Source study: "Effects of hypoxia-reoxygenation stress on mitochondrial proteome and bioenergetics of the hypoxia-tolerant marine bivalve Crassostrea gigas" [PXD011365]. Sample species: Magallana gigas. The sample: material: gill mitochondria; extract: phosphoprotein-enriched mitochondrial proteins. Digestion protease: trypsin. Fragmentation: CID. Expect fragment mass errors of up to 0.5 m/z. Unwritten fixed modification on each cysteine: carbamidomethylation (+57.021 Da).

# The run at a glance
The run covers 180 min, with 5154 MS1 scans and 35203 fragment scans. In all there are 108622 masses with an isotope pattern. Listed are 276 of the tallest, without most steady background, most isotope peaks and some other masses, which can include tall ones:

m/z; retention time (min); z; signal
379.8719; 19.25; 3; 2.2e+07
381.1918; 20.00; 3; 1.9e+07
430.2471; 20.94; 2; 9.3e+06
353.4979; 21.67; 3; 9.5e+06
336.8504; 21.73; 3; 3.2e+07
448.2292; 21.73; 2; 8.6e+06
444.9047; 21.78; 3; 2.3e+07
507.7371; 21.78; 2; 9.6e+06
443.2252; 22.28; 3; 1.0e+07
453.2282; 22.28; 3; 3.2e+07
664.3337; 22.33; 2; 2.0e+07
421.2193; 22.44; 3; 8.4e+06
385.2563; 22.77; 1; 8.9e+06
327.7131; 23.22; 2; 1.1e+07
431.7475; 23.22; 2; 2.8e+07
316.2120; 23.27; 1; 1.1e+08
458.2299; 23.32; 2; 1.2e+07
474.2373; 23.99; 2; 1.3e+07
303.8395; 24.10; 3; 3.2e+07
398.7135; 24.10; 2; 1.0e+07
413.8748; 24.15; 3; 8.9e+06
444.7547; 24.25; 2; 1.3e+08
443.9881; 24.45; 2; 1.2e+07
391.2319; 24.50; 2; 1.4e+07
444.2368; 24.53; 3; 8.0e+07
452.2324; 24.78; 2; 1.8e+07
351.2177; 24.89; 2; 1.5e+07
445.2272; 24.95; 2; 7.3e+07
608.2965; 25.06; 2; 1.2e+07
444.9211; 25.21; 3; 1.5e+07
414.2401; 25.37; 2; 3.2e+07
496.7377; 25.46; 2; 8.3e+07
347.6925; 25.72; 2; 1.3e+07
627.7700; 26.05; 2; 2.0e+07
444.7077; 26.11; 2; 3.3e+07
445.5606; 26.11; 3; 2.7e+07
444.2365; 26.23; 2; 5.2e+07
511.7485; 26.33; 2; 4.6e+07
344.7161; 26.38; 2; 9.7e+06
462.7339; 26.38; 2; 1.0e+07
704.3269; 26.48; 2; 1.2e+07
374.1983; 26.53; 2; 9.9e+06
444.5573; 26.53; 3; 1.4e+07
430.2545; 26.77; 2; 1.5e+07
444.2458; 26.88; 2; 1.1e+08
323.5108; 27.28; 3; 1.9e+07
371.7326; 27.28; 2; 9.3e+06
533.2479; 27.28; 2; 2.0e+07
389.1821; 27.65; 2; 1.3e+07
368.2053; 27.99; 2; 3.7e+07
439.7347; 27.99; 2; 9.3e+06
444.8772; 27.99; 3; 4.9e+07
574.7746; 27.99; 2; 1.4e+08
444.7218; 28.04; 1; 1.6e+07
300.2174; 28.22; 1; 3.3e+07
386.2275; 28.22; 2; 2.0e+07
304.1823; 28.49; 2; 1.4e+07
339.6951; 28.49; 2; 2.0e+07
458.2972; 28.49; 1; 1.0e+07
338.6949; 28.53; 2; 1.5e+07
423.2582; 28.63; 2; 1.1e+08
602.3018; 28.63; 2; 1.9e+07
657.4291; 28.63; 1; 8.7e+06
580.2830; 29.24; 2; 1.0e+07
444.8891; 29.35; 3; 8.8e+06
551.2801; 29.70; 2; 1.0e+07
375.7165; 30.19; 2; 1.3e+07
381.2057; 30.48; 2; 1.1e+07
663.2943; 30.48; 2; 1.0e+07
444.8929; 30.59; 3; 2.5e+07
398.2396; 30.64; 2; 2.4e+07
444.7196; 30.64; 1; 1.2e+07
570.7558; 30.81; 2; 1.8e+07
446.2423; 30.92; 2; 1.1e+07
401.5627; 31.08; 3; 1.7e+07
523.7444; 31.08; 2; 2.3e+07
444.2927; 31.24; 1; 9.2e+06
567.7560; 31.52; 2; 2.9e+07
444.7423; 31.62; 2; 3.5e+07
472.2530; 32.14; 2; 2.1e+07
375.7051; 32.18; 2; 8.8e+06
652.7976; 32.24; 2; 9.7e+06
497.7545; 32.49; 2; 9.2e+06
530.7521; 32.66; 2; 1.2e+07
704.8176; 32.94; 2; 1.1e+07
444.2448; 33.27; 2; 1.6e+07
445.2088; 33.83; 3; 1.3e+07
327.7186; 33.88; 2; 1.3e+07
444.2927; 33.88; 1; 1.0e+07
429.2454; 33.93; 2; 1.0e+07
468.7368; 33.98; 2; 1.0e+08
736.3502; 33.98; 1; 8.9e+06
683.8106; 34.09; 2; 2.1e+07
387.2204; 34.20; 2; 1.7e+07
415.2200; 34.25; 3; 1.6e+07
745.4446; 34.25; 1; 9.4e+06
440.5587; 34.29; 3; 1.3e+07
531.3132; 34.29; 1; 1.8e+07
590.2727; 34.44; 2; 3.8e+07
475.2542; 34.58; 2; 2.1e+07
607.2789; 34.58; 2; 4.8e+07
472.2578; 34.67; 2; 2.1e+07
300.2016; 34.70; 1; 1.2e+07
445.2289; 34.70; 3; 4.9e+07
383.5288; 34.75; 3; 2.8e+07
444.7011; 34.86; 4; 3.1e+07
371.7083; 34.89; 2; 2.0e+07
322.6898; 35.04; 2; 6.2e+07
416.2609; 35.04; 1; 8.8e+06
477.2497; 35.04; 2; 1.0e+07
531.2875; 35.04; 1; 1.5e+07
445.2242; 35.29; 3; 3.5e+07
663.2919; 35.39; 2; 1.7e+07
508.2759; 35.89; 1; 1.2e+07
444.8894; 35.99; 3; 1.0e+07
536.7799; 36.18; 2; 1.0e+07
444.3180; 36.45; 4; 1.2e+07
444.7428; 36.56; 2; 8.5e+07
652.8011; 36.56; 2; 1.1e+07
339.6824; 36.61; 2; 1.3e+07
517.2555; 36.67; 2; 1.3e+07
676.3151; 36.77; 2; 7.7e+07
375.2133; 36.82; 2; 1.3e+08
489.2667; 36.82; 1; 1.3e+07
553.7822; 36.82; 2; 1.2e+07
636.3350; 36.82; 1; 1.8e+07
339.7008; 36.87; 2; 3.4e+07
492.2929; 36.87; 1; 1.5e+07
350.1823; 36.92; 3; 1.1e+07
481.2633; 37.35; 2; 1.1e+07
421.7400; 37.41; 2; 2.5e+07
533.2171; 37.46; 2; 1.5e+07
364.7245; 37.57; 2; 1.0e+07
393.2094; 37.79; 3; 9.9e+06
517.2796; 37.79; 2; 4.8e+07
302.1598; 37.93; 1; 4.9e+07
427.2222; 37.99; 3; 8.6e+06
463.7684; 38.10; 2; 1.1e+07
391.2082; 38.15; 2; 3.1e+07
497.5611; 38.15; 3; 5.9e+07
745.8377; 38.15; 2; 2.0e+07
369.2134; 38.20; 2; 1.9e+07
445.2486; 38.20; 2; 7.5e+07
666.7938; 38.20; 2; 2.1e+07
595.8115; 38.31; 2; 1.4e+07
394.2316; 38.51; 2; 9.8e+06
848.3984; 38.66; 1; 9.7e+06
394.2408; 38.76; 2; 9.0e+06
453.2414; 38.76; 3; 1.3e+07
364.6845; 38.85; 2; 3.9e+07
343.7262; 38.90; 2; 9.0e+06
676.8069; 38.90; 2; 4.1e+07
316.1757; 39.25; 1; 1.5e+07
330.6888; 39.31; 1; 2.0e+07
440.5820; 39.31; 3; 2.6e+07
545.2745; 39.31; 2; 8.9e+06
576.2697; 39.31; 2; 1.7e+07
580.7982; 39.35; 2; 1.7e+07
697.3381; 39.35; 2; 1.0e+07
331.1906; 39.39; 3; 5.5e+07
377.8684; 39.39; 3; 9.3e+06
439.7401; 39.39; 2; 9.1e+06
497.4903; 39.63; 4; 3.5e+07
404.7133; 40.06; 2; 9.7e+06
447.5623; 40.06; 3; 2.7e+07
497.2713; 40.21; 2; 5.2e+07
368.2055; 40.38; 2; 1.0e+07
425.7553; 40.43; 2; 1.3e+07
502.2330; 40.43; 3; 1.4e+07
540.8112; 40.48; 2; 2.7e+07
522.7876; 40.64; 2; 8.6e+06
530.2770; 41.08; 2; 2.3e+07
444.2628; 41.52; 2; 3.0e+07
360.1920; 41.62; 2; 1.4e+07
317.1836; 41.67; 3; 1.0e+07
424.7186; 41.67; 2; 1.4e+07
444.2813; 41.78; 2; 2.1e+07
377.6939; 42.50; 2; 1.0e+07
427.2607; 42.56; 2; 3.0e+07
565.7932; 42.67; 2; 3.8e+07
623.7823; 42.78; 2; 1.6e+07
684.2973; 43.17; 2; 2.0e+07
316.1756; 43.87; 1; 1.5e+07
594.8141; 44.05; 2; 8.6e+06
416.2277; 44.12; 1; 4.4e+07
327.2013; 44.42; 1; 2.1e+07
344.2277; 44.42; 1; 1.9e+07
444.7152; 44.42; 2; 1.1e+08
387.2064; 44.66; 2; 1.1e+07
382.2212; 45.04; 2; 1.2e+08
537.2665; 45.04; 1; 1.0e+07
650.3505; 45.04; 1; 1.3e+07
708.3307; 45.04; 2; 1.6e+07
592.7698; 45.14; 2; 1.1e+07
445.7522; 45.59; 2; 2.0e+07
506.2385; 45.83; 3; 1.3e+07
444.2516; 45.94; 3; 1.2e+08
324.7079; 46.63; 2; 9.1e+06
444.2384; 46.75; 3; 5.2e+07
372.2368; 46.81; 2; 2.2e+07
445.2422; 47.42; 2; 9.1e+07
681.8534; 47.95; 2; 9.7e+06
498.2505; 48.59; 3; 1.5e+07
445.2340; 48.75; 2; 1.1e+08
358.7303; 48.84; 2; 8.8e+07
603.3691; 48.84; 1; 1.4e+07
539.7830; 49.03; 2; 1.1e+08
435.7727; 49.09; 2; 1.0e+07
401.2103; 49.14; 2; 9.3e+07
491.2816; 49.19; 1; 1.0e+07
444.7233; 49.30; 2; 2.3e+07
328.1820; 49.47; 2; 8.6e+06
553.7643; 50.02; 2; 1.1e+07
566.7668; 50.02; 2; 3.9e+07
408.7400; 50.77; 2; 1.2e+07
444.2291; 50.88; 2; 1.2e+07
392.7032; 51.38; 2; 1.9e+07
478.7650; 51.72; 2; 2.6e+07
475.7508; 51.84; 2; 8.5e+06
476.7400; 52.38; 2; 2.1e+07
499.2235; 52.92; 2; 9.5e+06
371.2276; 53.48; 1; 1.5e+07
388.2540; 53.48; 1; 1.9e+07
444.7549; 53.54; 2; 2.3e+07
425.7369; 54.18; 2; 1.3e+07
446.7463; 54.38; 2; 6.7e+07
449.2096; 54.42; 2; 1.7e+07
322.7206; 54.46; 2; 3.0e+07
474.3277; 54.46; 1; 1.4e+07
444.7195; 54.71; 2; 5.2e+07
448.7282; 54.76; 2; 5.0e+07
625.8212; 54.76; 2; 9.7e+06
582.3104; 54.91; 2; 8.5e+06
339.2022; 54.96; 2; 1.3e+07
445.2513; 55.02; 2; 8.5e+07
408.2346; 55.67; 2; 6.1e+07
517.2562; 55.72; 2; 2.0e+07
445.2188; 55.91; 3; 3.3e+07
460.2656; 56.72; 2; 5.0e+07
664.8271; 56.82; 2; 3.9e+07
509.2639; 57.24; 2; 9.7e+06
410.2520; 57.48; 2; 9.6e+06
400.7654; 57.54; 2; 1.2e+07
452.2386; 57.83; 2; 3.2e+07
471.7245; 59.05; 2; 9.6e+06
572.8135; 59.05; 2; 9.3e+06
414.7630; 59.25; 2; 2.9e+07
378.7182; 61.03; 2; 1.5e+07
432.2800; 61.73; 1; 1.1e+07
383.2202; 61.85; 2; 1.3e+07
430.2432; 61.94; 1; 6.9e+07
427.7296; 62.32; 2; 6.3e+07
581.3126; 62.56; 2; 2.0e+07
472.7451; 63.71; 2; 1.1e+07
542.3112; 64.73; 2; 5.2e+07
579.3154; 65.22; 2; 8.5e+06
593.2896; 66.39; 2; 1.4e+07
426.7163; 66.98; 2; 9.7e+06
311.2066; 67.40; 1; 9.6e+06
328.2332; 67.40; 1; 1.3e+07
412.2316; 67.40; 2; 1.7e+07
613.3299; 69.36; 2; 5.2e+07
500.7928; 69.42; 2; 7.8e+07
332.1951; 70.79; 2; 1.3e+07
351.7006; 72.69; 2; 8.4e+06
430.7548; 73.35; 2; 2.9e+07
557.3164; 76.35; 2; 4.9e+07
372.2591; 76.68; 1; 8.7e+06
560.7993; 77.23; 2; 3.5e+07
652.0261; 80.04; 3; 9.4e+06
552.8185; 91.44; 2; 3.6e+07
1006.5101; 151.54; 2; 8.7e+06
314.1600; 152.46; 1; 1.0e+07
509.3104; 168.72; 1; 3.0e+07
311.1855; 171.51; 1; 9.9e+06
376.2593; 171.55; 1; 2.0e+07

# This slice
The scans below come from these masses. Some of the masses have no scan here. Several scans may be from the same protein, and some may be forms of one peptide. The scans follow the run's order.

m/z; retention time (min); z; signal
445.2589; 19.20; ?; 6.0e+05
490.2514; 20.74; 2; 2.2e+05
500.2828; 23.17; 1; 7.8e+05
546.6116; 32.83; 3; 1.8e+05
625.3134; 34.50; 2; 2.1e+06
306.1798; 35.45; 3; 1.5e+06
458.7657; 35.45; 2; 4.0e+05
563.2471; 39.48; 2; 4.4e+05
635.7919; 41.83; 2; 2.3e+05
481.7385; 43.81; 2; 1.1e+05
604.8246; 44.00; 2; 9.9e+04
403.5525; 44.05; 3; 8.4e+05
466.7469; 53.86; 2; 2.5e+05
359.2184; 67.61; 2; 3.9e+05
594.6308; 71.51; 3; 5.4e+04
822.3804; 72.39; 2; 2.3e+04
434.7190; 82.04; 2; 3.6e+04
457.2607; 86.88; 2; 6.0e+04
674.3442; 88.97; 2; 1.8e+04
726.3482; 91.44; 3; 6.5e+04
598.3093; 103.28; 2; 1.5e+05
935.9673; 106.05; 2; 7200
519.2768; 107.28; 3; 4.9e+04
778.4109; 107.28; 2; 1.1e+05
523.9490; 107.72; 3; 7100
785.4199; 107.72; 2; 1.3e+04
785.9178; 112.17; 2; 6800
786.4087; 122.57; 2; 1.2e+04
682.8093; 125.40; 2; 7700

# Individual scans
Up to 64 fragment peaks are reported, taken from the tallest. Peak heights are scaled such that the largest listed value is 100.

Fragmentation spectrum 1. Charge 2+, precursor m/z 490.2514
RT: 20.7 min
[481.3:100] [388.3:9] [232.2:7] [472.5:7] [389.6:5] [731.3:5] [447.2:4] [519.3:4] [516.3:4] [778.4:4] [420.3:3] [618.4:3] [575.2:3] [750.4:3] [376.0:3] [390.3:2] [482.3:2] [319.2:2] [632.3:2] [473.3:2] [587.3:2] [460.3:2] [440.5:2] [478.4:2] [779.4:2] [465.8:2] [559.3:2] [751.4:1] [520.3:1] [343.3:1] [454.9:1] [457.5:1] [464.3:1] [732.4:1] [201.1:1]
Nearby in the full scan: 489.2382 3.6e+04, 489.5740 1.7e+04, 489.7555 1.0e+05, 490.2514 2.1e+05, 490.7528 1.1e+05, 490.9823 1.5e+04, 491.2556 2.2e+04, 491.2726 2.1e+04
Putative peptide: QTYAQGVGR - firm, 99%
Protein: Failed axon connections-like protein (CGI_10007880, K1PUW2, Magallana gigas)
Assigned peaks: 232.2: y(2); 388.3: y(4); 447.2: b(4)-NH3; 481.3: precursor-H2O++; 516.3: y(5); 575.2: b(5)-NH3; 587.3: y(6); 632.3: b(6)-NH3; 731.3: b(7)-NH3; 750.4: y(7); 751.4: y(7) M+1

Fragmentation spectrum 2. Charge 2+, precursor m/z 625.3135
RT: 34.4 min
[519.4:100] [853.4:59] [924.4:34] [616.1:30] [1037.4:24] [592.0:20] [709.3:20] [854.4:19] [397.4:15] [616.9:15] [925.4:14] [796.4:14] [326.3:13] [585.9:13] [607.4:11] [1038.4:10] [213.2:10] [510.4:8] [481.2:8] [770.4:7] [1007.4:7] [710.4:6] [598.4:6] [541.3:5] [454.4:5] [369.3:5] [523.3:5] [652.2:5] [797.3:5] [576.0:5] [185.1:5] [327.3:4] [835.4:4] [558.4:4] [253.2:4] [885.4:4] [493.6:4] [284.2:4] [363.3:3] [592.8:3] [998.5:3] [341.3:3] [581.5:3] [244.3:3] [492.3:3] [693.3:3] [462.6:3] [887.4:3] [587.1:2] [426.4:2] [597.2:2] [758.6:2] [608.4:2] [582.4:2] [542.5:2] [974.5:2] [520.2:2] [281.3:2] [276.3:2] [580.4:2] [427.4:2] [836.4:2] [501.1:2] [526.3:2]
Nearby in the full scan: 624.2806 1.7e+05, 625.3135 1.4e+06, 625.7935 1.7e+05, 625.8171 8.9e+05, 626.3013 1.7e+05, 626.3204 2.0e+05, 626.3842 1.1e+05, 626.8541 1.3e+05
Putative peptide: VILAGSGCESTR - firm, 99%
Protein: 4-hydroxy-2-oxoglutarate aldolase, mitochondrial (A0A8W8J396, Magallana gigas)
Assigned peaks: 185.1: a(2); 213.2: b(2); 276.3: y(2); 326.3: b(3); 363.3: y(3); 369.3: a(4); 397.4: b(4); 426.4: a(5); 454.4: b(5); 492.3: y(4); 510.4: y(10)-H2O++; 519.4: y(10)++; 523.3: b(6)-H2O; 541.3: b(6); 542.5: b(6) M+1; 580.4: b(7)-H2O; 598.4: b(7); 616.1: precursor-H2O++; 652.2: y(5); 709.3: y(6); 710.4: y(6) M+1; 796.4: y(7); 797.3: y(7) M+1; 835.4: y(8)-H2O; 853.4: y(8); 854.4: y(8) M+1; 887.4: b(9); 924.4: y(9); 925.4: y(9) M+1; 974.5: b(10); 1037.4: y(10); 1038.4: y(10) M+1

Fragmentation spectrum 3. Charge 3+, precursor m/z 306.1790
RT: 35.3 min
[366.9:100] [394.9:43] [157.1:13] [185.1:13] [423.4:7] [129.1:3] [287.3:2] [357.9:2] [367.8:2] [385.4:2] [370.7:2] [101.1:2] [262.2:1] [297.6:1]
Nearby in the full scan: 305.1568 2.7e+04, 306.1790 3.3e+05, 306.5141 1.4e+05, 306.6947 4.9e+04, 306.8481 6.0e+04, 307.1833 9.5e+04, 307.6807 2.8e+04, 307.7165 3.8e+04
Putative peptide: ALISHFTK - good, 95%
Protein: 4-hydroxy-2-oxoglutarate aldolase, mitochondrial (A0A8W8J396, Magallana gigas)
Assigned peaks: 129.1: y(1)-H2O; 157.1: a(2); 185.1: b(2); 357.9: y(6)-H2O++; 366.9: y(6)++; 394.9: y(3); 423.4: y(7)++

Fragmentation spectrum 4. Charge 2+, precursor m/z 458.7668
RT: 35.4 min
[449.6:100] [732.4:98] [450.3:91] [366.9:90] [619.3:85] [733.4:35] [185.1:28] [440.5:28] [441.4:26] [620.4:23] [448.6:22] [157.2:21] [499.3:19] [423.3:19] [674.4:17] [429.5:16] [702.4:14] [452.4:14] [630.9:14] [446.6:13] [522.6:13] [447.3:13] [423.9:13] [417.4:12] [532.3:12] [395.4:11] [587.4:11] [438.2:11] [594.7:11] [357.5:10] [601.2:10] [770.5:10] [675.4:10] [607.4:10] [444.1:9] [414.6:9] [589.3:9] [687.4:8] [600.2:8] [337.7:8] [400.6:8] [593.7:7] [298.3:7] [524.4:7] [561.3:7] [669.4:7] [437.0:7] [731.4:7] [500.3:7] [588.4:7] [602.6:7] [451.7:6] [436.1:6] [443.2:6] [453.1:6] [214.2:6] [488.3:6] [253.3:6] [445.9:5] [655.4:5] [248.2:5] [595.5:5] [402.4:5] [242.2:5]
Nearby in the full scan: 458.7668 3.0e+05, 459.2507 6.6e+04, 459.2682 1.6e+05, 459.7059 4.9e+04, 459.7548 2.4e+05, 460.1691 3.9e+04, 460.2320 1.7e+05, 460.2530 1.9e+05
Same neutral mass as scan 3, in a different charge state and at about the same time. Shared peaks include that scan's b(2), y(3), y(6)++ and y(7)++.
Putative peptide: ALISHFTK - firm, 99%
Protein: 4-hydroxy-2-oxoglutarate aldolase, mitochondrial (A0A8W8J396, Magallana gigas)
Assigned peaks: 157.2: a(2); 185.1: b(2); 248.2: y(2); 298.3: b(3); 366.9: y(6)++; 395.4: y(3); 423.3: y(7)++; 449.6: precursor-H2O++; 532.3: y(4); 619.3: y(5); 620.4: y(5) M+1; 669.4: b(6); 732.4: y(6); 733.4: y(6) M+1; 770.5: b(7)

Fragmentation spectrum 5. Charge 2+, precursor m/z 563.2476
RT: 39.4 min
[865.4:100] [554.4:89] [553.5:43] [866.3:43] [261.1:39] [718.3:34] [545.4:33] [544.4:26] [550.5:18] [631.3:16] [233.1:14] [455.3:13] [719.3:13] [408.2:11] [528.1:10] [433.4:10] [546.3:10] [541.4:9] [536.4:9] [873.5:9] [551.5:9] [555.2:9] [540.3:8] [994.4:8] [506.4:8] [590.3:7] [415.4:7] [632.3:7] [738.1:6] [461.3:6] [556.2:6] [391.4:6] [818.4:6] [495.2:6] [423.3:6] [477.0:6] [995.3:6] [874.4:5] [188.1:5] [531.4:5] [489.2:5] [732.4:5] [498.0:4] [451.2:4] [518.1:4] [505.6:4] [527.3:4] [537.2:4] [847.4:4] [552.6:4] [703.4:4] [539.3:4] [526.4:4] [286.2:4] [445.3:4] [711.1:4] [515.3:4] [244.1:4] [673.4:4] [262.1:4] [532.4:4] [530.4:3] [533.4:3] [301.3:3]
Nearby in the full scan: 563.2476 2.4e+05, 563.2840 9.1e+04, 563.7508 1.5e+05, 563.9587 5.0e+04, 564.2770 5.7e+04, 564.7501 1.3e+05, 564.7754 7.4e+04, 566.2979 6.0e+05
Putative peptide: MEFSSENGPK - firm, 99%
Protein: Uncharacterized protein (A0A8W8KR02, Magallana gigas)
Assigned peaks: 233.1: a(2); 244.1: y(2); 261.1: b(2); 408.2: b(3); 433.4: y(8)++; 495.2: b(4); 527.3: y(5)-NH3; 544.4: y(5); 554.4: precursor-H2O++; 631.3: y(6); 632.3: y(6) M+1; 718.3: y(7); 719.3: y(7) M+1; 847.4: y(8)-H2O; 865.4: y(8); 866.3: y(8) M+1; 994.4: y(9); 995.3: y(9) M+1

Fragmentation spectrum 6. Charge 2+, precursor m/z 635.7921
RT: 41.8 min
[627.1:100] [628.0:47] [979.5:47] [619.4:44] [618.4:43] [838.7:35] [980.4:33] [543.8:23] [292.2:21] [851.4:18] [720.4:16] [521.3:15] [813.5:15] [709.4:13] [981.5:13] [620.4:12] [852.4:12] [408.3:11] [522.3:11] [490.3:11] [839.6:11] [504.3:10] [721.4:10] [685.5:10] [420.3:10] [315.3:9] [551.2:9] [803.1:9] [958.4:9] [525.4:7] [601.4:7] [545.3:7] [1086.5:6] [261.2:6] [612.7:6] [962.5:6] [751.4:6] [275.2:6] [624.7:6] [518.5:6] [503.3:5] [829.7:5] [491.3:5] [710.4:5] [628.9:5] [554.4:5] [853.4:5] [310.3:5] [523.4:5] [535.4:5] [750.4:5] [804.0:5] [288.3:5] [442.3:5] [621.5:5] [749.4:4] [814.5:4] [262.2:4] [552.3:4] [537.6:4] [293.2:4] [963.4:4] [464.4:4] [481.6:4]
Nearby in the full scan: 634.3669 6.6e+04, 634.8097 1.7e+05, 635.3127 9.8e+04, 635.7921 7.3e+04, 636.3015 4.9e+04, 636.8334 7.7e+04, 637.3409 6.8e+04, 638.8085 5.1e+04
Putative peptide: YQQMTDSEIR - firm, 99%
Protein: Heat shock protein 75 kDa, mitochondrial (A0A8W8LBP7, Magallana gigas)
Assigned peaks: 275.2: b(2)-NH3; 288.3: y(2); 292.2: b(2); 310.3: y(5)++; 420.3: b(3); 490.3: y(8)++; 504.3: y(4); 551.2: b(4); 552.3: b(4) M+1; 554.4: y(9)++; 601.4: y(5)-H2O; 619.4: y(5); 620.4: y(5) M+1; 627.1: precursor-H2O++; 720.4: y(6); 721.4: y(6) M+1; 749.4: b(6)-H2O; 750.4: b(6)-NH3; 851.4: y(7); 852.4: y(7) M+1; 962.5: y(8)-NH3; 963.4: y(8)-NH3 M+1; 979.5: y(8); 980.4: y(8) M+1

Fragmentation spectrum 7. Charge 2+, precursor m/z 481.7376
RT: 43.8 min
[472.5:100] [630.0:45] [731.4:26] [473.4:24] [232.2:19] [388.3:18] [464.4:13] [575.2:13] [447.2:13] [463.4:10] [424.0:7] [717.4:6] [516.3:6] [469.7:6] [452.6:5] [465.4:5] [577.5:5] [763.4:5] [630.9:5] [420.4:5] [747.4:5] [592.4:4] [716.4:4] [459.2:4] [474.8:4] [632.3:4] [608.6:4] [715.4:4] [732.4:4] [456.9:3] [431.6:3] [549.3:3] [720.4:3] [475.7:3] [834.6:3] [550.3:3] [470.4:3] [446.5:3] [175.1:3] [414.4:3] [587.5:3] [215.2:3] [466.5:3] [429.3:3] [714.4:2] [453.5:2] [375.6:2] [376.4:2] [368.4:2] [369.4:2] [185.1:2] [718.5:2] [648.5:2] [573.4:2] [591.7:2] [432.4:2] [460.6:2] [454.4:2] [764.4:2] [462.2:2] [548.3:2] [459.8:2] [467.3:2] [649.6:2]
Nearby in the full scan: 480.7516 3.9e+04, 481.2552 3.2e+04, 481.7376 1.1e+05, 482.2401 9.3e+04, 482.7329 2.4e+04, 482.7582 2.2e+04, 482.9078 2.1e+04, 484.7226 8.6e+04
Against scan 1, the neutral mass is about 17.03 Da lighter. Recurring here: that scan's y(2), y(4) and y(5).
Putative peptide: [-17.0265]-QTYAQGVGR - firm, 99%
Protein: Failed axon connections-like protein (CGI_10007880, K1PUW2, Magallana gigas)
Assigned peaks: 175.1: y(1); 185.1: a(2); 215.2: y(2)-NH3; 232.2: y(2); 388.3: y(4); 429.3: b(4)-H2O; 447.2: b(4); 472.5: precursor-H2O++; 516.3: y(5); 575.2: b(5); 632.3: b(6); 714.4: b(7)-NH3; 731.4: b(7)

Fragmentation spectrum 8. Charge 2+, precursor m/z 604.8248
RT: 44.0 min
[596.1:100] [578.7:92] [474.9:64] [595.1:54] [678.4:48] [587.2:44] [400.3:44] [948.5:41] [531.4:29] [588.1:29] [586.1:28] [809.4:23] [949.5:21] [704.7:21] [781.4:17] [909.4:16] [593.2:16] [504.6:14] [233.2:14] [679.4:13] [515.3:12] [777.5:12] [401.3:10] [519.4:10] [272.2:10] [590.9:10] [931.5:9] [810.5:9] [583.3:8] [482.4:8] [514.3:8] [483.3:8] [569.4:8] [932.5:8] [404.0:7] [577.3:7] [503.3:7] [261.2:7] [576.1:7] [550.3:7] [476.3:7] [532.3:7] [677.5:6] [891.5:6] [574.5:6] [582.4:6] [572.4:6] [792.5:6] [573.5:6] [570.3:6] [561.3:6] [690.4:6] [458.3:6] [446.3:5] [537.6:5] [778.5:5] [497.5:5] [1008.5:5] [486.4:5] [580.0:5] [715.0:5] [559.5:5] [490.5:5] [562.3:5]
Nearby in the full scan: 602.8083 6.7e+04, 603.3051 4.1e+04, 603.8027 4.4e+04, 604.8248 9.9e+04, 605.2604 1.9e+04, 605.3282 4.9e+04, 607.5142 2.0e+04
Putative peptide: FIGNVYDKPR - firm, 99%
Protein: Heat shock protein 75 kDa, mitochondrial (A0A8W8LBP7, Magallana gigas)
Assigned peaks: 233.2: a(2); 261.2: b(2); 272.2: y(2); 400.3: y(3); 401.3: y(3) M+1; 446.3: y(7)++; 474.9: y(8)++; 503.3: a(5); 514.3: b(5)-NH3; 515.3: y(4); 531.4: b(5); 532.3: b(5) M+1; 596.1: precursor-H2O++; 677.5: b(6)-NH3; 678.4: y(5); 679.4: y(5) M+1; 777.5: y(6); 778.5: y(6) M+1; 781.4: a(7); 792.5: b(7)-NH3; 809.4: b(7); 810.5: b(7) M+1; 891.5: y(7); 931.5: y(8)-NH3; 948.5: y(8); 949.5: y(8) M+1

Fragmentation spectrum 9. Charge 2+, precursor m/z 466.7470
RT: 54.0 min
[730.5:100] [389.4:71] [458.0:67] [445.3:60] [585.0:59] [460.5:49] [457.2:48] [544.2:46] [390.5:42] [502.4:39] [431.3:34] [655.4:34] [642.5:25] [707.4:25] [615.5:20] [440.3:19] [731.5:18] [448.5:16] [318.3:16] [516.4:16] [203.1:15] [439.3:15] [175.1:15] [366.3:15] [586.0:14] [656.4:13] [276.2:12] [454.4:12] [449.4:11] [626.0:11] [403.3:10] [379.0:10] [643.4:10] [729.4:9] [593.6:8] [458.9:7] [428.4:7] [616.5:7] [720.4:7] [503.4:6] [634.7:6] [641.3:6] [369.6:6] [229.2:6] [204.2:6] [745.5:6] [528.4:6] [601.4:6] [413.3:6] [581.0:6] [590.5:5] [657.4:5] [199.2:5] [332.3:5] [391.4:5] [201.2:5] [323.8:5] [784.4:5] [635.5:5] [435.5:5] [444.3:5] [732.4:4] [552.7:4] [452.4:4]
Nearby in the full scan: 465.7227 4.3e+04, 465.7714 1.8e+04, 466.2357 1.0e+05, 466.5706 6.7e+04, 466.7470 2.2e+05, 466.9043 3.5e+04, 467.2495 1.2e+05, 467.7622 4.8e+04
Putative peptide: AMDLIGQGK - firm, 99%
Protein: VWFD domain-containing protein (A0A8W8J1J2, Magallana gigas)
Assigned peaks: 175.1: a(2); 203.1: b(2); 204.2: y(2); 318.3: b(3); 332.3: y(3); 389.4: y(4); 403.3: a(4); 431.3: b(4) or y(8)++; 458.0: precursor-H2O++; 502.4: y(5); 503.4: y(5) M+1; 544.2: b(5); 601.4: b(6); 615.5: y(6); 616.5: y(6) M+1; 729.4: b(7); 730.5: y(7); 731.5: y(7) M+1

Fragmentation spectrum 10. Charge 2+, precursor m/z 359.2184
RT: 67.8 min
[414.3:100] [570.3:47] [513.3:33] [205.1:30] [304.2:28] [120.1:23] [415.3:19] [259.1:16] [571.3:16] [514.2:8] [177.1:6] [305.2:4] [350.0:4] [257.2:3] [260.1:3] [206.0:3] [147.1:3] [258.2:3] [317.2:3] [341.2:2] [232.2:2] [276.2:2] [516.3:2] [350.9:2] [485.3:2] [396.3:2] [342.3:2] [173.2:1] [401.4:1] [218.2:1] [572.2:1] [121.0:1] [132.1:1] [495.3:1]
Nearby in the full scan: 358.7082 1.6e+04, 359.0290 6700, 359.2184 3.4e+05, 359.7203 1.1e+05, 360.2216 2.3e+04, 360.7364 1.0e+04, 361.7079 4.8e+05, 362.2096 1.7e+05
Putative peptide: FGVPGLK - firm, 99%
Protein: 4-hydroxy-2-oxoglutarate aldolase, mitochondrial (A0A8W8J396, Magallana gigas)
Assigned peaks: 147.1: y(1); 177.1: a(2); 205.1: b(2); 257.2: y(5)++; 260.1: y(2); 276.2: a(3); 304.2: b(3); 317.2: y(3); 414.3: y(4); 415.3: y(4) M+1; 513.3: y(5); 514.2: y(5) M+1; 570.3: y(6)

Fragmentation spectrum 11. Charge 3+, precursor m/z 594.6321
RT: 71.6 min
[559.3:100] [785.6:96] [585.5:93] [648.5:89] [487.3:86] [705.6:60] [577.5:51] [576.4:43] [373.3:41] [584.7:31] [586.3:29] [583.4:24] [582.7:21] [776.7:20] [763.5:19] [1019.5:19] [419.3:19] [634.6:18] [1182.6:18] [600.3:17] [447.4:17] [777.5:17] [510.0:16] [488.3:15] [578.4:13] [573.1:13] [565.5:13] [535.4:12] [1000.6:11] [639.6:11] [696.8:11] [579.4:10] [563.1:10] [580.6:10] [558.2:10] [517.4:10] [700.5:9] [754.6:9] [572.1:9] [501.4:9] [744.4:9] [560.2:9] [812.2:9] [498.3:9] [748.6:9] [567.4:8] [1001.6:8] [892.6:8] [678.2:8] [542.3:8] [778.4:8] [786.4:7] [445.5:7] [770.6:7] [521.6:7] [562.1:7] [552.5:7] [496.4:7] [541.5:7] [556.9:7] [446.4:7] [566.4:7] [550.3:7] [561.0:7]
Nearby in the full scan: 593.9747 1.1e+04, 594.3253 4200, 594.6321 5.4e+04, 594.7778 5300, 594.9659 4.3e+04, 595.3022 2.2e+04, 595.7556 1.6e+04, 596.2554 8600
Putative peptide: VINDREYEYLNPTR - good, 90%
Protein: Uncharacterized protein (CGI_10002067, K1QLN9, Magallana gigas)
Assigned peaks: 373.3: y(3); 487.3: y(4); 488.3: y(4) M+1; 501.4: b(8)-H2O++; 600.3: y(5); 639.6: b(10)-H2O++; 648.5: b(10)++; 705.6: b(11)++; 763.5: y(6); 785.6: y(12)++; 892.6: y(7); 1019.5: b(8); 1182.6: b(9)

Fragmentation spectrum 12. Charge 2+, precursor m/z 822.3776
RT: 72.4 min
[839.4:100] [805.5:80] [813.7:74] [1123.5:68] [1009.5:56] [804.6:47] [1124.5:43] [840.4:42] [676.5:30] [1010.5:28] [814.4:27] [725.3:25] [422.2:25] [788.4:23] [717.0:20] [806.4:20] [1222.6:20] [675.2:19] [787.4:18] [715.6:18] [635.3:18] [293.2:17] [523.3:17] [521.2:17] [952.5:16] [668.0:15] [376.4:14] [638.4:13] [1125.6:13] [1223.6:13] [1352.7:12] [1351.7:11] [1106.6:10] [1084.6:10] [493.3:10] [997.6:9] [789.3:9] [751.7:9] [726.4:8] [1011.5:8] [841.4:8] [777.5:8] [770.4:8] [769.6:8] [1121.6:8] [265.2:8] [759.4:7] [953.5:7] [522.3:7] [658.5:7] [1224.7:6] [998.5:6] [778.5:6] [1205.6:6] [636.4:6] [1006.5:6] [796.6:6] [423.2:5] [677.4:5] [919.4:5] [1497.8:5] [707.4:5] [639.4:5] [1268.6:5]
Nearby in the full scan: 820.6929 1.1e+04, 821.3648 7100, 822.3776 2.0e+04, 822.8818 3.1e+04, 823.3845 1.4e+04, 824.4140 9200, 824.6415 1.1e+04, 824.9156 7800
Putative peptide: YEEVNGINSDFTQK - firm, 99%
Protein: Uncharacterized protein (A0A8W8KR02, Magallana gigas)
Assigned peaks: 265.2: a(2); 293.2: b(2); 376.4: y(3); 422.2: b(3); 423.2: b(3) M+1; 493.3: a(4); 521.2: b(4); 522.3: b(4) M+1; 523.3: y(4); 635.3: b(5); 636.4: b(5) M+1; 638.4: y(5); 639.4: y(5) M+1; 675.2: b(6)-NH3; 676.5: y(12)++; 707.4: y(6)-H2O; 725.3: y(6); 726.4: y(6) M+1; 787.4: b(7)-H2O; 788.4: b(7)-NH3; 789.3: b(7)-NH3 M+1; 805.5: b(7); 806.4: b(7) M+1; 813.7: precursor-H2O++; 839.4: y(7); 840.4: y(7) M+1; 919.4: b(8); 952.5: y(8); 953.5: y(8) M+1; 1006.5: b(9); 1009.5: y(9); 1010.5: y(9) M+1; 1106.6: y(10)-NH3; 1121.6: b(10); 1123.5: y(10); 1124.5: y(10) M+1; 1205.6: y(11)-NH3; 1222.6: y(11); 1223.6: y(11) M+1; 1268.6: b(11); 1351.7: y(12); 1497.8: b(13)

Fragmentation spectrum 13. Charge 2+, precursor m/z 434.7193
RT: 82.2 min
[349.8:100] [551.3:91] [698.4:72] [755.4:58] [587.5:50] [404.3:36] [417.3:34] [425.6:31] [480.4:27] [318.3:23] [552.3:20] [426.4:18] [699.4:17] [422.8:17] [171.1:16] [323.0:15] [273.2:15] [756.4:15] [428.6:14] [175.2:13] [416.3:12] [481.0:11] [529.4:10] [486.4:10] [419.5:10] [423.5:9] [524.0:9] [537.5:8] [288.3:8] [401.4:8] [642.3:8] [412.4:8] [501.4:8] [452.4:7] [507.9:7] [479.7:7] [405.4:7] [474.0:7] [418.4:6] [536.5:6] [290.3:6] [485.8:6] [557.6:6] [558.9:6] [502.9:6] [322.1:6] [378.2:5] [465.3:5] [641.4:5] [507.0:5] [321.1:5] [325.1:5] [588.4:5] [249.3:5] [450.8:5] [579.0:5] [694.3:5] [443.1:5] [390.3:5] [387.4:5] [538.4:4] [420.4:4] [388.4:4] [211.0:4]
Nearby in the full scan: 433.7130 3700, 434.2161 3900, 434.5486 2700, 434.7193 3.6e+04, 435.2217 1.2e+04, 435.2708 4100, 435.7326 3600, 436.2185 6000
Putative peptide: LGFFNDR - good, 90%
Protein: EGF-like domain-containing protein (A0A8W8P0A1, Magallana gigas)
Assigned peaks: 171.1: b(2); 175.2: y(1); 273.2: y(2)-NH3; 318.3: b(3); 349.8: y(5)++; 378.2: y(6)++; 404.3: y(3); 405.4: y(3) M+1; 425.6: precursor-H2O++; 465.3: b(4); 551.3: y(4); 552.3: y(4) M+1; 694.3: b(6); 698.4: y(5); 699.4: y(5) M+1; 755.4: y(6); 756.4: y(6) M+1

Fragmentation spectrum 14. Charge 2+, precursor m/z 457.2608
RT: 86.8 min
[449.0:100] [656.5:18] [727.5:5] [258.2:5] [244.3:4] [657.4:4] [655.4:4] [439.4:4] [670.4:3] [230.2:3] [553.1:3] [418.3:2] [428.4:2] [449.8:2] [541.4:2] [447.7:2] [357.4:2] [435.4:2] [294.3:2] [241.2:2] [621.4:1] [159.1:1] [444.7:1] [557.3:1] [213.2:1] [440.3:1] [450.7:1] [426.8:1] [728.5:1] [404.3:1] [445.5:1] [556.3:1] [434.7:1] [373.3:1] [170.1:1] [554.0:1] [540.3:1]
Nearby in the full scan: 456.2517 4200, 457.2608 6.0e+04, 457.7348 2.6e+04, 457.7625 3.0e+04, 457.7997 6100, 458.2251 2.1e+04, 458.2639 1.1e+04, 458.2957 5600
Putative peptide: WADLALPK - firm, 99%
Protein: Ropporin-1-like protein (A0A8W8N7B8, Magallana gigas)
Assigned peaks: 230.2: a(2); 244.3: y(2); 258.2: b(2); 428.4: y(4); 541.4: y(5); 656.5: y(6); 657.4: y(6) M+1; 670.4: b(6); 727.5: y(7); 728.5: y(7) M+1

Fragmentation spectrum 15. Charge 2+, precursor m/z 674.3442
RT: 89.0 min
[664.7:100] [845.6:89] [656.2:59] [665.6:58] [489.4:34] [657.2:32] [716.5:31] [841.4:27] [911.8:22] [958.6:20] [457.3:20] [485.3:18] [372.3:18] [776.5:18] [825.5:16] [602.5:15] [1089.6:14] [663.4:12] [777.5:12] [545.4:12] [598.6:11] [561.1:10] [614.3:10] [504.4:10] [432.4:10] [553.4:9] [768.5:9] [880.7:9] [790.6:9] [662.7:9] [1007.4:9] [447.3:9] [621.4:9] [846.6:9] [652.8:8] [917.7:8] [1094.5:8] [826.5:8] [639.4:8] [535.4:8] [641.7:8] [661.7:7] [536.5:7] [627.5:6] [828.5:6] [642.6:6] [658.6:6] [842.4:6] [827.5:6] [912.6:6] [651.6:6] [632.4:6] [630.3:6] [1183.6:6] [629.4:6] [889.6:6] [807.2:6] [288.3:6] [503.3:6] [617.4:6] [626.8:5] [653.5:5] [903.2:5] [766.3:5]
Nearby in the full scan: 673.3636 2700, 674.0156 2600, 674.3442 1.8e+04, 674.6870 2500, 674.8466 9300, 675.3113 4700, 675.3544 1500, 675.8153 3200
Putative peptide: EEMIENLGTIAK - firm, 99%
Protein: Heat shock protein 75 kDa, mitochondrial (A0A8W8LBP7, Magallana gigas)
Assigned peaks: 372.3: b(3)-H2O; 432.4: y(4); 485.3: b(4)-H2O; 489.4: y(5); 503.3: b(4); 545.4: y(10)++; 602.5: y(6); 614.3: b(5)-H2O; 632.4: b(5); 716.5: y(7); 828.5: y(8)-NH3; 841.4: b(7)-H2O; 845.6: y(8); 846.6: y(8) M+1; 958.6: y(9); 1089.6: y(10); 1183.6: b(11)-H2O

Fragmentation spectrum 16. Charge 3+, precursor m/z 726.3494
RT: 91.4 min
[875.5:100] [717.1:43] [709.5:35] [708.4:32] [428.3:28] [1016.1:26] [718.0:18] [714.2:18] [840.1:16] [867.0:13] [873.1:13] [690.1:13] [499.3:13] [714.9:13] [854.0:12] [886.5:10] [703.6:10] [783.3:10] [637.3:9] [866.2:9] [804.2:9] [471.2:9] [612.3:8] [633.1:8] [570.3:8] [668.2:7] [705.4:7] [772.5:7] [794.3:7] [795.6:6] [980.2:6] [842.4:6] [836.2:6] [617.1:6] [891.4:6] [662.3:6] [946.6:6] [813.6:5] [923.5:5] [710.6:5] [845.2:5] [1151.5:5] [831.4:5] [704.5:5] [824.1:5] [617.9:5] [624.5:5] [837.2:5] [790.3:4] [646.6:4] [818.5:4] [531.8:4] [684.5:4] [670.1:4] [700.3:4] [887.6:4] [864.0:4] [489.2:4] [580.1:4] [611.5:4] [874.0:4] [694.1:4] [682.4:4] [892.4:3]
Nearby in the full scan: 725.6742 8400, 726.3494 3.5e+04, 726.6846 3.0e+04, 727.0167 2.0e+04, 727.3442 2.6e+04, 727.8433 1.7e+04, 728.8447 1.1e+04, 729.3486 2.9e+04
Putative peptide: DQNIVSNASCTTNCLAPLAK - firm, 99%
Protein: Glyceraldehyde-3-phosphate dehydrogenase (CGI_10010974, K1Q350, Magallana gigas)
Assigned peaks: 428.3: y(4); 471.2: b(4); 499.3: y(5); 570.3: b(5); 612.3: y(6); 637.3: b(12)-H2O++; 703.6: b(13)++ or y(13)++; 772.5: y(7); 783.3: b(14)++; 804.2: y(15)++; 840.1: b(15)++; 842.4: b(8); 854.0: y(16)++; 875.5: b(16)++; 886.5: y(8); 887.6: y(8) M+1; 1016.1: b(19)++

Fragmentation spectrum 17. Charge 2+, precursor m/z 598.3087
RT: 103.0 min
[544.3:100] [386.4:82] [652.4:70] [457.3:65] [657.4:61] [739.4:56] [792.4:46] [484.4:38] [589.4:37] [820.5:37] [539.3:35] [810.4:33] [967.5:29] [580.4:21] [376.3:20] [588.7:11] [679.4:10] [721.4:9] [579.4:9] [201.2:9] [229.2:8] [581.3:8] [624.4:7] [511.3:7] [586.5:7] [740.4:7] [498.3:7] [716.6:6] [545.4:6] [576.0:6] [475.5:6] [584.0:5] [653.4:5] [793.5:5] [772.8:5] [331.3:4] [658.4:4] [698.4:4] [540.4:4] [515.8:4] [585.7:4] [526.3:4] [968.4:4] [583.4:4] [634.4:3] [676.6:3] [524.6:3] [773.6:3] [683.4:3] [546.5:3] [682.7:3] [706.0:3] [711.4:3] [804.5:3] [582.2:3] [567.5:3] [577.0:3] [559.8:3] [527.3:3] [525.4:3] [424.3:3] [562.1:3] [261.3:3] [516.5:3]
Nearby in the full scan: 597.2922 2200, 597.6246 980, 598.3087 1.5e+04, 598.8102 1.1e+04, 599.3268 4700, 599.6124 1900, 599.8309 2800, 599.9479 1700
Putative peptide: DIFYLSAPNR - firm, 99%
Protein: Heat shock protein 75 kDa, mitochondrial (A0A8W8LBP7, Magallana gigas)
Assigned peaks: 201.2: a(2); 229.2: b(2); 376.3: b(3); 386.4: y(3); 457.3: y(4); 484.4: y(8)++; 511.3: a(4); 526.3: y(5)-H2O; 539.3: b(4); 540.4: b(4) M+1; 544.3: y(5); 545.4: y(5) M+1; 589.4: precursor-H2O++; 624.4: a(5); 634.4: b(5)-H2O; 652.4: b(5); 653.4: b(5) M+1; 657.4: y(6); 658.4: y(6) M+1; 711.4: a(6); 721.4: b(6)-H2O; 739.4: b(6); 740.4: b(6) M+1; 792.4: b(7)-H2O; 793.5: b(7)-H2O M+1; 810.4: b(7); 820.5: y(7); 967.5: y(8); 968.4: y(8) M+1

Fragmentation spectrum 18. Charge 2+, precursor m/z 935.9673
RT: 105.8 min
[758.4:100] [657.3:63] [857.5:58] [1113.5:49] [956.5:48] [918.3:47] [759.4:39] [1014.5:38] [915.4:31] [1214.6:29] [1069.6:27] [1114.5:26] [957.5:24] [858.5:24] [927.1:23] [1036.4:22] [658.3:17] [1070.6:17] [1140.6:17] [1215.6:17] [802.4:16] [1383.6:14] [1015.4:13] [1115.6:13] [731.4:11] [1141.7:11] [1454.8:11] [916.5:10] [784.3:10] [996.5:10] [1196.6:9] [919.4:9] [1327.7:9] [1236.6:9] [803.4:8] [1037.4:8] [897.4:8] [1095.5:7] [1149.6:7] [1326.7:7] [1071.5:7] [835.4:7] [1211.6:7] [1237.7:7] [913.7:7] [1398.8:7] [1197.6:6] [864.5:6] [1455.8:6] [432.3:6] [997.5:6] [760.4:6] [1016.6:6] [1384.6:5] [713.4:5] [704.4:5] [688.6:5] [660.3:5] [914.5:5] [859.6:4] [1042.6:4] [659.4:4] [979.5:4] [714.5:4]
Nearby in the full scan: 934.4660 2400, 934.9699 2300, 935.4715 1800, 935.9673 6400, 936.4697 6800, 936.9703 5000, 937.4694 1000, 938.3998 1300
Putative peptide: no confident match

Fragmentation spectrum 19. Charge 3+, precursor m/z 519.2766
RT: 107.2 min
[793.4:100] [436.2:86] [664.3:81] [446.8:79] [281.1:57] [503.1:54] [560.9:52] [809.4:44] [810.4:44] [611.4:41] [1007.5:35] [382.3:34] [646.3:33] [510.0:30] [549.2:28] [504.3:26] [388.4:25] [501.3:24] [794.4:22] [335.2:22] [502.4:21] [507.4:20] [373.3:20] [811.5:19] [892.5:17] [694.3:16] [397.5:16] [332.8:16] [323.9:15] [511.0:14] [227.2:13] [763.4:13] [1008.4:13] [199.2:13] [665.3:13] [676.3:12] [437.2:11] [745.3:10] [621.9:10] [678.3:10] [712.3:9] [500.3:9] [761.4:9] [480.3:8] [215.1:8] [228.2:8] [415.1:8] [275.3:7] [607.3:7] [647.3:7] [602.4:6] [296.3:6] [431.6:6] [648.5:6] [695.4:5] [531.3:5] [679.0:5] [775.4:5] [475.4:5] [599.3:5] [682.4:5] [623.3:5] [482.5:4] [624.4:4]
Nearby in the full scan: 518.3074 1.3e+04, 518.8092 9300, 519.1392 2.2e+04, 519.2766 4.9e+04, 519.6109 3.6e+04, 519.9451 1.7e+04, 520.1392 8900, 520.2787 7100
Putative peptide: VPVPDVSVVDLTCR - firm, 99%
Protein: Glyceraldehyde-3-phosphate dehydrogenase (CGI_10010974, K1Q350, Magallana gigas)
Assigned peaks: 275.3: y(4)++; 296.3: b(3); 332.8: y(5)++; 335.2: y(2); 382.3: y(6)++; 388.4: b(8)-H2O++; 397.5: b(8)++; 431.6: y(7)++; 436.2: y(3); 437.2: y(3) M+1; 446.8: b(9)++; 475.4: y(8)++; 531.3: y(4)-H2O; 549.2: y(4); 560.9: b(11)++; 602.4: b(12)-H2O++; 607.3: b(6); 611.4: b(12)++; 621.9: y(11)-H2O++; 646.3: y(5)-H2O; 664.3: y(5); 665.3: y(5) M+1; 676.3: b(7)-H2O; 682.4: b(13)-H2O++; 694.3: b(7); 695.4: b(7) M+1; 745.3: y(6)-H2O; 763.4: y(6); 775.4: b(8)-H2O; 793.4: b(8); 794.4: b(8) M+1; 892.5: b(9); 1007.5: b(10); 1008.4: b(10) M+1

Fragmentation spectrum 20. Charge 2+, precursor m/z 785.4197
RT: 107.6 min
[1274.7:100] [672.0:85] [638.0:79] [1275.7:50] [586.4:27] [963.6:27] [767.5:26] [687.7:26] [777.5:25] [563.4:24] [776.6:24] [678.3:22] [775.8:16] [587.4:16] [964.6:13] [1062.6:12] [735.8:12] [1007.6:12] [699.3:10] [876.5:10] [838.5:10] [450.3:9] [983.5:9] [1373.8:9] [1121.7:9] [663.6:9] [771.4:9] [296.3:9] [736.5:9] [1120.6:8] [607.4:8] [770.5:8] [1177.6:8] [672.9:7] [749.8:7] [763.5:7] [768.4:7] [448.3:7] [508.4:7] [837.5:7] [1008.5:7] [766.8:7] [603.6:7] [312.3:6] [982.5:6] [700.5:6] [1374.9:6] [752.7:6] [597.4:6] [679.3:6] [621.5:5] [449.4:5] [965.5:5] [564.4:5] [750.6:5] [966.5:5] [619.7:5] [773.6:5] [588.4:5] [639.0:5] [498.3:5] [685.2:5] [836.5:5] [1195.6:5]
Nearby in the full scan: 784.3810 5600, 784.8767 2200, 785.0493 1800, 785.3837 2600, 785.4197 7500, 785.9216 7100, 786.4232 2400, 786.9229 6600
Relative to scan 19, this peptide measures about 14.02 Da heavier. Shared peaks include scan 19's b(3), b(6) and b(10). Moved by the same mass: scan 19's y(3) to 450.3, y(4) to 563.4, y(5) to 678.3, y(6) to 777.5.
Putative peptide: VPVPDVSVVDLTCR[+14.0157] - good, 85%
Protein: Glyceraldehyde-3-phosphate dehydrogenase (CGI_10010974, K1Q350, Magallana gigas)
Assigned peaks: 296.3: b(3); 450.3: y(3); 508.4: b(5); 563.4: y(4); 564.4: y(4) M+1; 607.4: b(6); 638.0: y(11)++; 678.3: y(5); 679.3: y(5) M+1; 687.7: y(12)++; 735.8: y(13)++; 776.6: precursor-H2O++; 777.5: y(6); 876.5: y(7); 963.6: y(8); 964.6: y(8) M+1; 1007.6: b(10); 1008.5: b(10) M+1; 1062.6: y(9); 1120.6: b(11); 1177.6: y(10); 1274.7: y(11); 1275.7: y(11) M+1; 1373.8: y(12); 1374.9: y(12) M+1

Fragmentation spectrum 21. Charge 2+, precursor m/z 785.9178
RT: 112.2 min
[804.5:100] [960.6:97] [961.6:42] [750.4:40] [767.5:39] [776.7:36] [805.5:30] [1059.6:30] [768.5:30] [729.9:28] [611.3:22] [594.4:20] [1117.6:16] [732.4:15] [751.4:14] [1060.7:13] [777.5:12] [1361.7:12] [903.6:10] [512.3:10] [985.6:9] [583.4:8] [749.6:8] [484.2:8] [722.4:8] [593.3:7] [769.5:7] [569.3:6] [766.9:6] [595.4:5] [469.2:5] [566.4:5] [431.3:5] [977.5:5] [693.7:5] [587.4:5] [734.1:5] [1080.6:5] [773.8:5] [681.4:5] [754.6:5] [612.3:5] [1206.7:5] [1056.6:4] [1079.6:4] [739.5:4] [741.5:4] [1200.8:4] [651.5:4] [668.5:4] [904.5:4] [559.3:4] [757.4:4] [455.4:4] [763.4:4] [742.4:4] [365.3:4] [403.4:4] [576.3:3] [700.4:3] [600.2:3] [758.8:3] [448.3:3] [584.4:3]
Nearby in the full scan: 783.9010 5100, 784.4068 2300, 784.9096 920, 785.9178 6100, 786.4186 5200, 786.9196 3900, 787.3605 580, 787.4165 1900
Putative peptide: YSNFVGVPIYLNGK - firm, 99%
Protein: Heat shock protein 75 kDa, mitochondrial (A0A8W8LBP7, Magallana gigas)
Assigned peaks: 365.3: b(3); 431.3: y(4); 484.2: a(4); 512.3: b(4); 576.3: y(5)-H2O; 583.4: a(5); 593.3: b(5)-H2O; 594.4: y(5) or b(5)-NH3; 611.3: b(5); 612.3: b(5) M+1; 668.5: b(6); 749.6: b(7)-H2O; 750.4: b(7)-NH3; 751.4: b(7)-NH3 M+1; 767.5: b(7); 776.7: precursor-H2O++; 804.5: y(7); 805.5: y(7) M+1; 903.6: y(8); 904.5: y(8) M+1; 960.6: y(9); 961.6: y(9) M+1; 977.5: b(9); 1059.6: y(10); 1060.7: y(10) M+1; 1206.7: y(11)

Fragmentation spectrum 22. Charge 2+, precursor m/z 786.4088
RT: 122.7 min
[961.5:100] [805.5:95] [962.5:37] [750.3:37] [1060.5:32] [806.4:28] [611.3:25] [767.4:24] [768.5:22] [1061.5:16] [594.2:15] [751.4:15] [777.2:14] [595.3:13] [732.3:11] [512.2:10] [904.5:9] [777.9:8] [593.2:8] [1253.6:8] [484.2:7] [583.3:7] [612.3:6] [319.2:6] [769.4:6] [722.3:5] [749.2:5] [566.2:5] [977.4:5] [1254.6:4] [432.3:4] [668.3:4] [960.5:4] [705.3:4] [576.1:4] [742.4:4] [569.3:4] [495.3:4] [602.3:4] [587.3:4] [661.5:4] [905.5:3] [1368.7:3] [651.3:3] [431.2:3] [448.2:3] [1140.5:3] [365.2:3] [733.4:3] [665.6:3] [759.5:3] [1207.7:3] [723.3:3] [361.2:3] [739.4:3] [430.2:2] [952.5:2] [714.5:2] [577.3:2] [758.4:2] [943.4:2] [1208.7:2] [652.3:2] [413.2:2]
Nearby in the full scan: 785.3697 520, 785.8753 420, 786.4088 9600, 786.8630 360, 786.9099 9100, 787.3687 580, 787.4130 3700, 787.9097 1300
Relative to scan 21, this peptide measures about 0.98 Da heavier. Recurring here: that scan's b(3), b(4), b(5), b(6), b(7) and b(9).
Putative peptide: YSNFVGVPIYLN[+0.9840]GK - firm, 98%
Protein: Heat shock protein 75 kDa, mitochondrial (A0A8W8LBP7, Magallana gigas)
Assigned peaks: 319.2: y(3); 365.2: b(3); 432.3: y(4); 484.2: a(4); 495.3: b(4)-NH3; 512.2: b(4); 583.3: a(5); 593.2: b(5)-H2O; 594.2: b(5)-NH3; 595.3: y(5); 611.3: b(5); 612.3: b(5) M+1; 651.3: b(6)-NH3; 661.5: y(12)++; 668.3: b(6); 750.3: b(7)-NH3; 751.4: b(7)-NH3 M+1; 767.4: b(7); 777.2: precursor-H2O++; 805.5: y(7); 806.4: y(7) M+1; 904.5: y(8); 905.5: y(8) M+1; 960.5: b(9)-NH3; 961.5: y(9); 962.5: y(9) M+1; 977.4: b(9); 1060.5: y(10); 1061.5: y(10) M+1; 1140.5: b(10); 1207.7: y(11); 1208.7: y(11) M+1; 1253.6: b(11); 1254.6: b(11) M+1; 1368.7: b(12)

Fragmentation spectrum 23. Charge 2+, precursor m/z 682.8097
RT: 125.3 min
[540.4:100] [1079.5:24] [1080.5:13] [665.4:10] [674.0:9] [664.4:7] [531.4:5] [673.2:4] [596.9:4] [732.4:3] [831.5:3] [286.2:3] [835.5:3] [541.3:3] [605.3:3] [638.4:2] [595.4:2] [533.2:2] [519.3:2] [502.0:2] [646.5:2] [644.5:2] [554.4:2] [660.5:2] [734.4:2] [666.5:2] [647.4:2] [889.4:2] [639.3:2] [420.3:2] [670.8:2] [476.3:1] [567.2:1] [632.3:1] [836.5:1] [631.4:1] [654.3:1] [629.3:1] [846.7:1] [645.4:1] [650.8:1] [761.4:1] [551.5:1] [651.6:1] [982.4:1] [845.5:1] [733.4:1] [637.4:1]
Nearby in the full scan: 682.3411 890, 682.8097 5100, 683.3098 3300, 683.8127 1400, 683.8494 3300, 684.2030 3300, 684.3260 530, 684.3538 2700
Putative peptide: DGLPFTEEWDR - firm, 99%
Protein: Uncharacterized protein (A0A8W8KR02, Magallana gigas)
Assigned peaks: 286.2: b(3); 531.4: y(8)-H2O++; 540.4: y(8)++; 596.9: y(9)++; 605.3: y(4); 674.0: precursor-H2O++; 732.4: a(7); 835.5: y(6); 836.5: y(6) M+1; 1079.5: y(8); 1080.5: y(8) M+1

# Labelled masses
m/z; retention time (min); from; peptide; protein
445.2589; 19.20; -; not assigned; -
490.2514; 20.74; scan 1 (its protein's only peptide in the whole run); QTYAQGVGR; Failed axon connections-like protein (K1PUW2) (rests on one peptide)
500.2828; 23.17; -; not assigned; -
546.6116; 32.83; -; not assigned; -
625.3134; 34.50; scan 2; VILAGSGCESTR; 4-hydroxy-2-oxoglutarate aldolase, mitochondrial (A0A8W8J396)
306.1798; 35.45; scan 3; ALISHFTK; 4-hydroxy-2-oxoglutarate aldolase, mitochondrial (A0A8W8J396)
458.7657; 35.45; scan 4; ALISHFTK; 4-hydroxy-2-oxoglutarate aldolase, mitochondrial (A0A8W8J396)
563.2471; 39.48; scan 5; MEFSSENGPK; Uncharacterized protein (A0A8W8KR02)
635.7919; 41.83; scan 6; YQQMTDSEIR; Heat shock protein 75 kDa, mitochondrial (A0A8W8LBP7)
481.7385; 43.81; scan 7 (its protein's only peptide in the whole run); [-17.0265]-QTYAQGVGR; Failed axon connections-like protein (K1PUW2) (rests on one peptide)
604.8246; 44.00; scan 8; FIGNVYDKPR; Heat shock protein 75 kDa, mitochondrial (A0A8W8LBP7)
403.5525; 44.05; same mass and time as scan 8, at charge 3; FIGNVYDKPR; Heat shock protein 75 kDa, mitochondrial (A0A8W8LBP7)
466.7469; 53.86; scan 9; AMDLIGQGK; VWFD domain-containing protein (A0A8W8J1J2)
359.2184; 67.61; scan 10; FGVPGLK; 4-hydroxy-2-oxoglutarate aldolase, mitochondrial (A0A8W8J396)
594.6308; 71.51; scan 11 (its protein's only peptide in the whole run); VINDREYEYLNPTR; Uncharacterized protein (K1QLN9) (rests on one peptide)
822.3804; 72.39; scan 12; YEEVNGINSDFTQK; Uncharacterized protein (A0A8W8KR02)
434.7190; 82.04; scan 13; LGFFNDR; EGF-like domain-containing protein (A0A8W8P0A1)
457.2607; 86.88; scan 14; WADLALPK; Ropporin-1-like protein (A0A8W8N7B8)
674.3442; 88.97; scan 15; EEMIENLGTIAK; Heat shock protein 75 kDa, mitochondrial (A0A8W8LBP7)
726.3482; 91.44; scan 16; DQNIVSNASCTTNCLAPLAK; Glyceraldehyde-3-phosphate dehydrogenase (K1Q350)
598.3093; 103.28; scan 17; DIFYLSAPNR; Heat shock protein 75 kDa, mitochondrial (A0A8W8LBP7)
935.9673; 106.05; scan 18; not assigned; -
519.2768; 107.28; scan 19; VPVPDVSVVDLTCR; Glyceraldehyde-3-phosphate dehydrogenase (K1Q350)
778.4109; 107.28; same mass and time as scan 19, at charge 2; VPVPDVSVVDLTCR; Glyceraldehyde-3-phosphate dehydrogenase (K1Q350)
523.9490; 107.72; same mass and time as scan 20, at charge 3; VPVPDVSVVDLTCR[+14.0157]; Glyceraldehyde-3-phosphate dehydrogenase (K1Q350)
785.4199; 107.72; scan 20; VPVPDVSVVDLTCR[+14.0157]; Glyceraldehyde-3-phosphate dehydrogenase (K1Q350)
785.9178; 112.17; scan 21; YSNFVGVPIYLNGK; Heat shock protein 75 kDa, mitochondrial (A0A8W8LBP7)
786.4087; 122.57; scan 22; YSNFVGVPIYLN[+0.9840]GK; Heat shock protein 75 kDa, mitochondrial (A0A8W8LBP7)
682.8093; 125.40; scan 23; DGLPFTEEWDR; Uncharacterized protein (A0A8W8KR02)

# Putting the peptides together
- Scans 2, 3, 4 and 10: 3 peptides of 4-hydroxy-2-oxoglutarate aldolase, mitochondrial (A0A8W8J396, Magallana gigas). These scans cover residues 116-127, 160-167 and 294-300 of its 339 residues.
- Scans 5, 12 and 23: 3 peptides of Uncharacterized protein (A0A8W8KR02, Magallana gigas). These scans cover residues 27-37 and 53-76 of its 161 residues.
- Scans 6, 8, 15, 17, 21 and 22: 5 peptides of Heat shock protein 75 kDa, mitochondrial (A0A8W8LBP7, Magallana gigas). These scans cover residues 143-152, 183-194, 295-308, 335-344 and 514-523 of its 758 residues.
- Scans 16, 19 and 20: 2 peptides of Glyceraldehyde-3-phosphate dehydrogenase (CGI_10010974, K1Q350, Magallana gigas). These scans cover residues 141-160 and 233-246 of its 335 residues.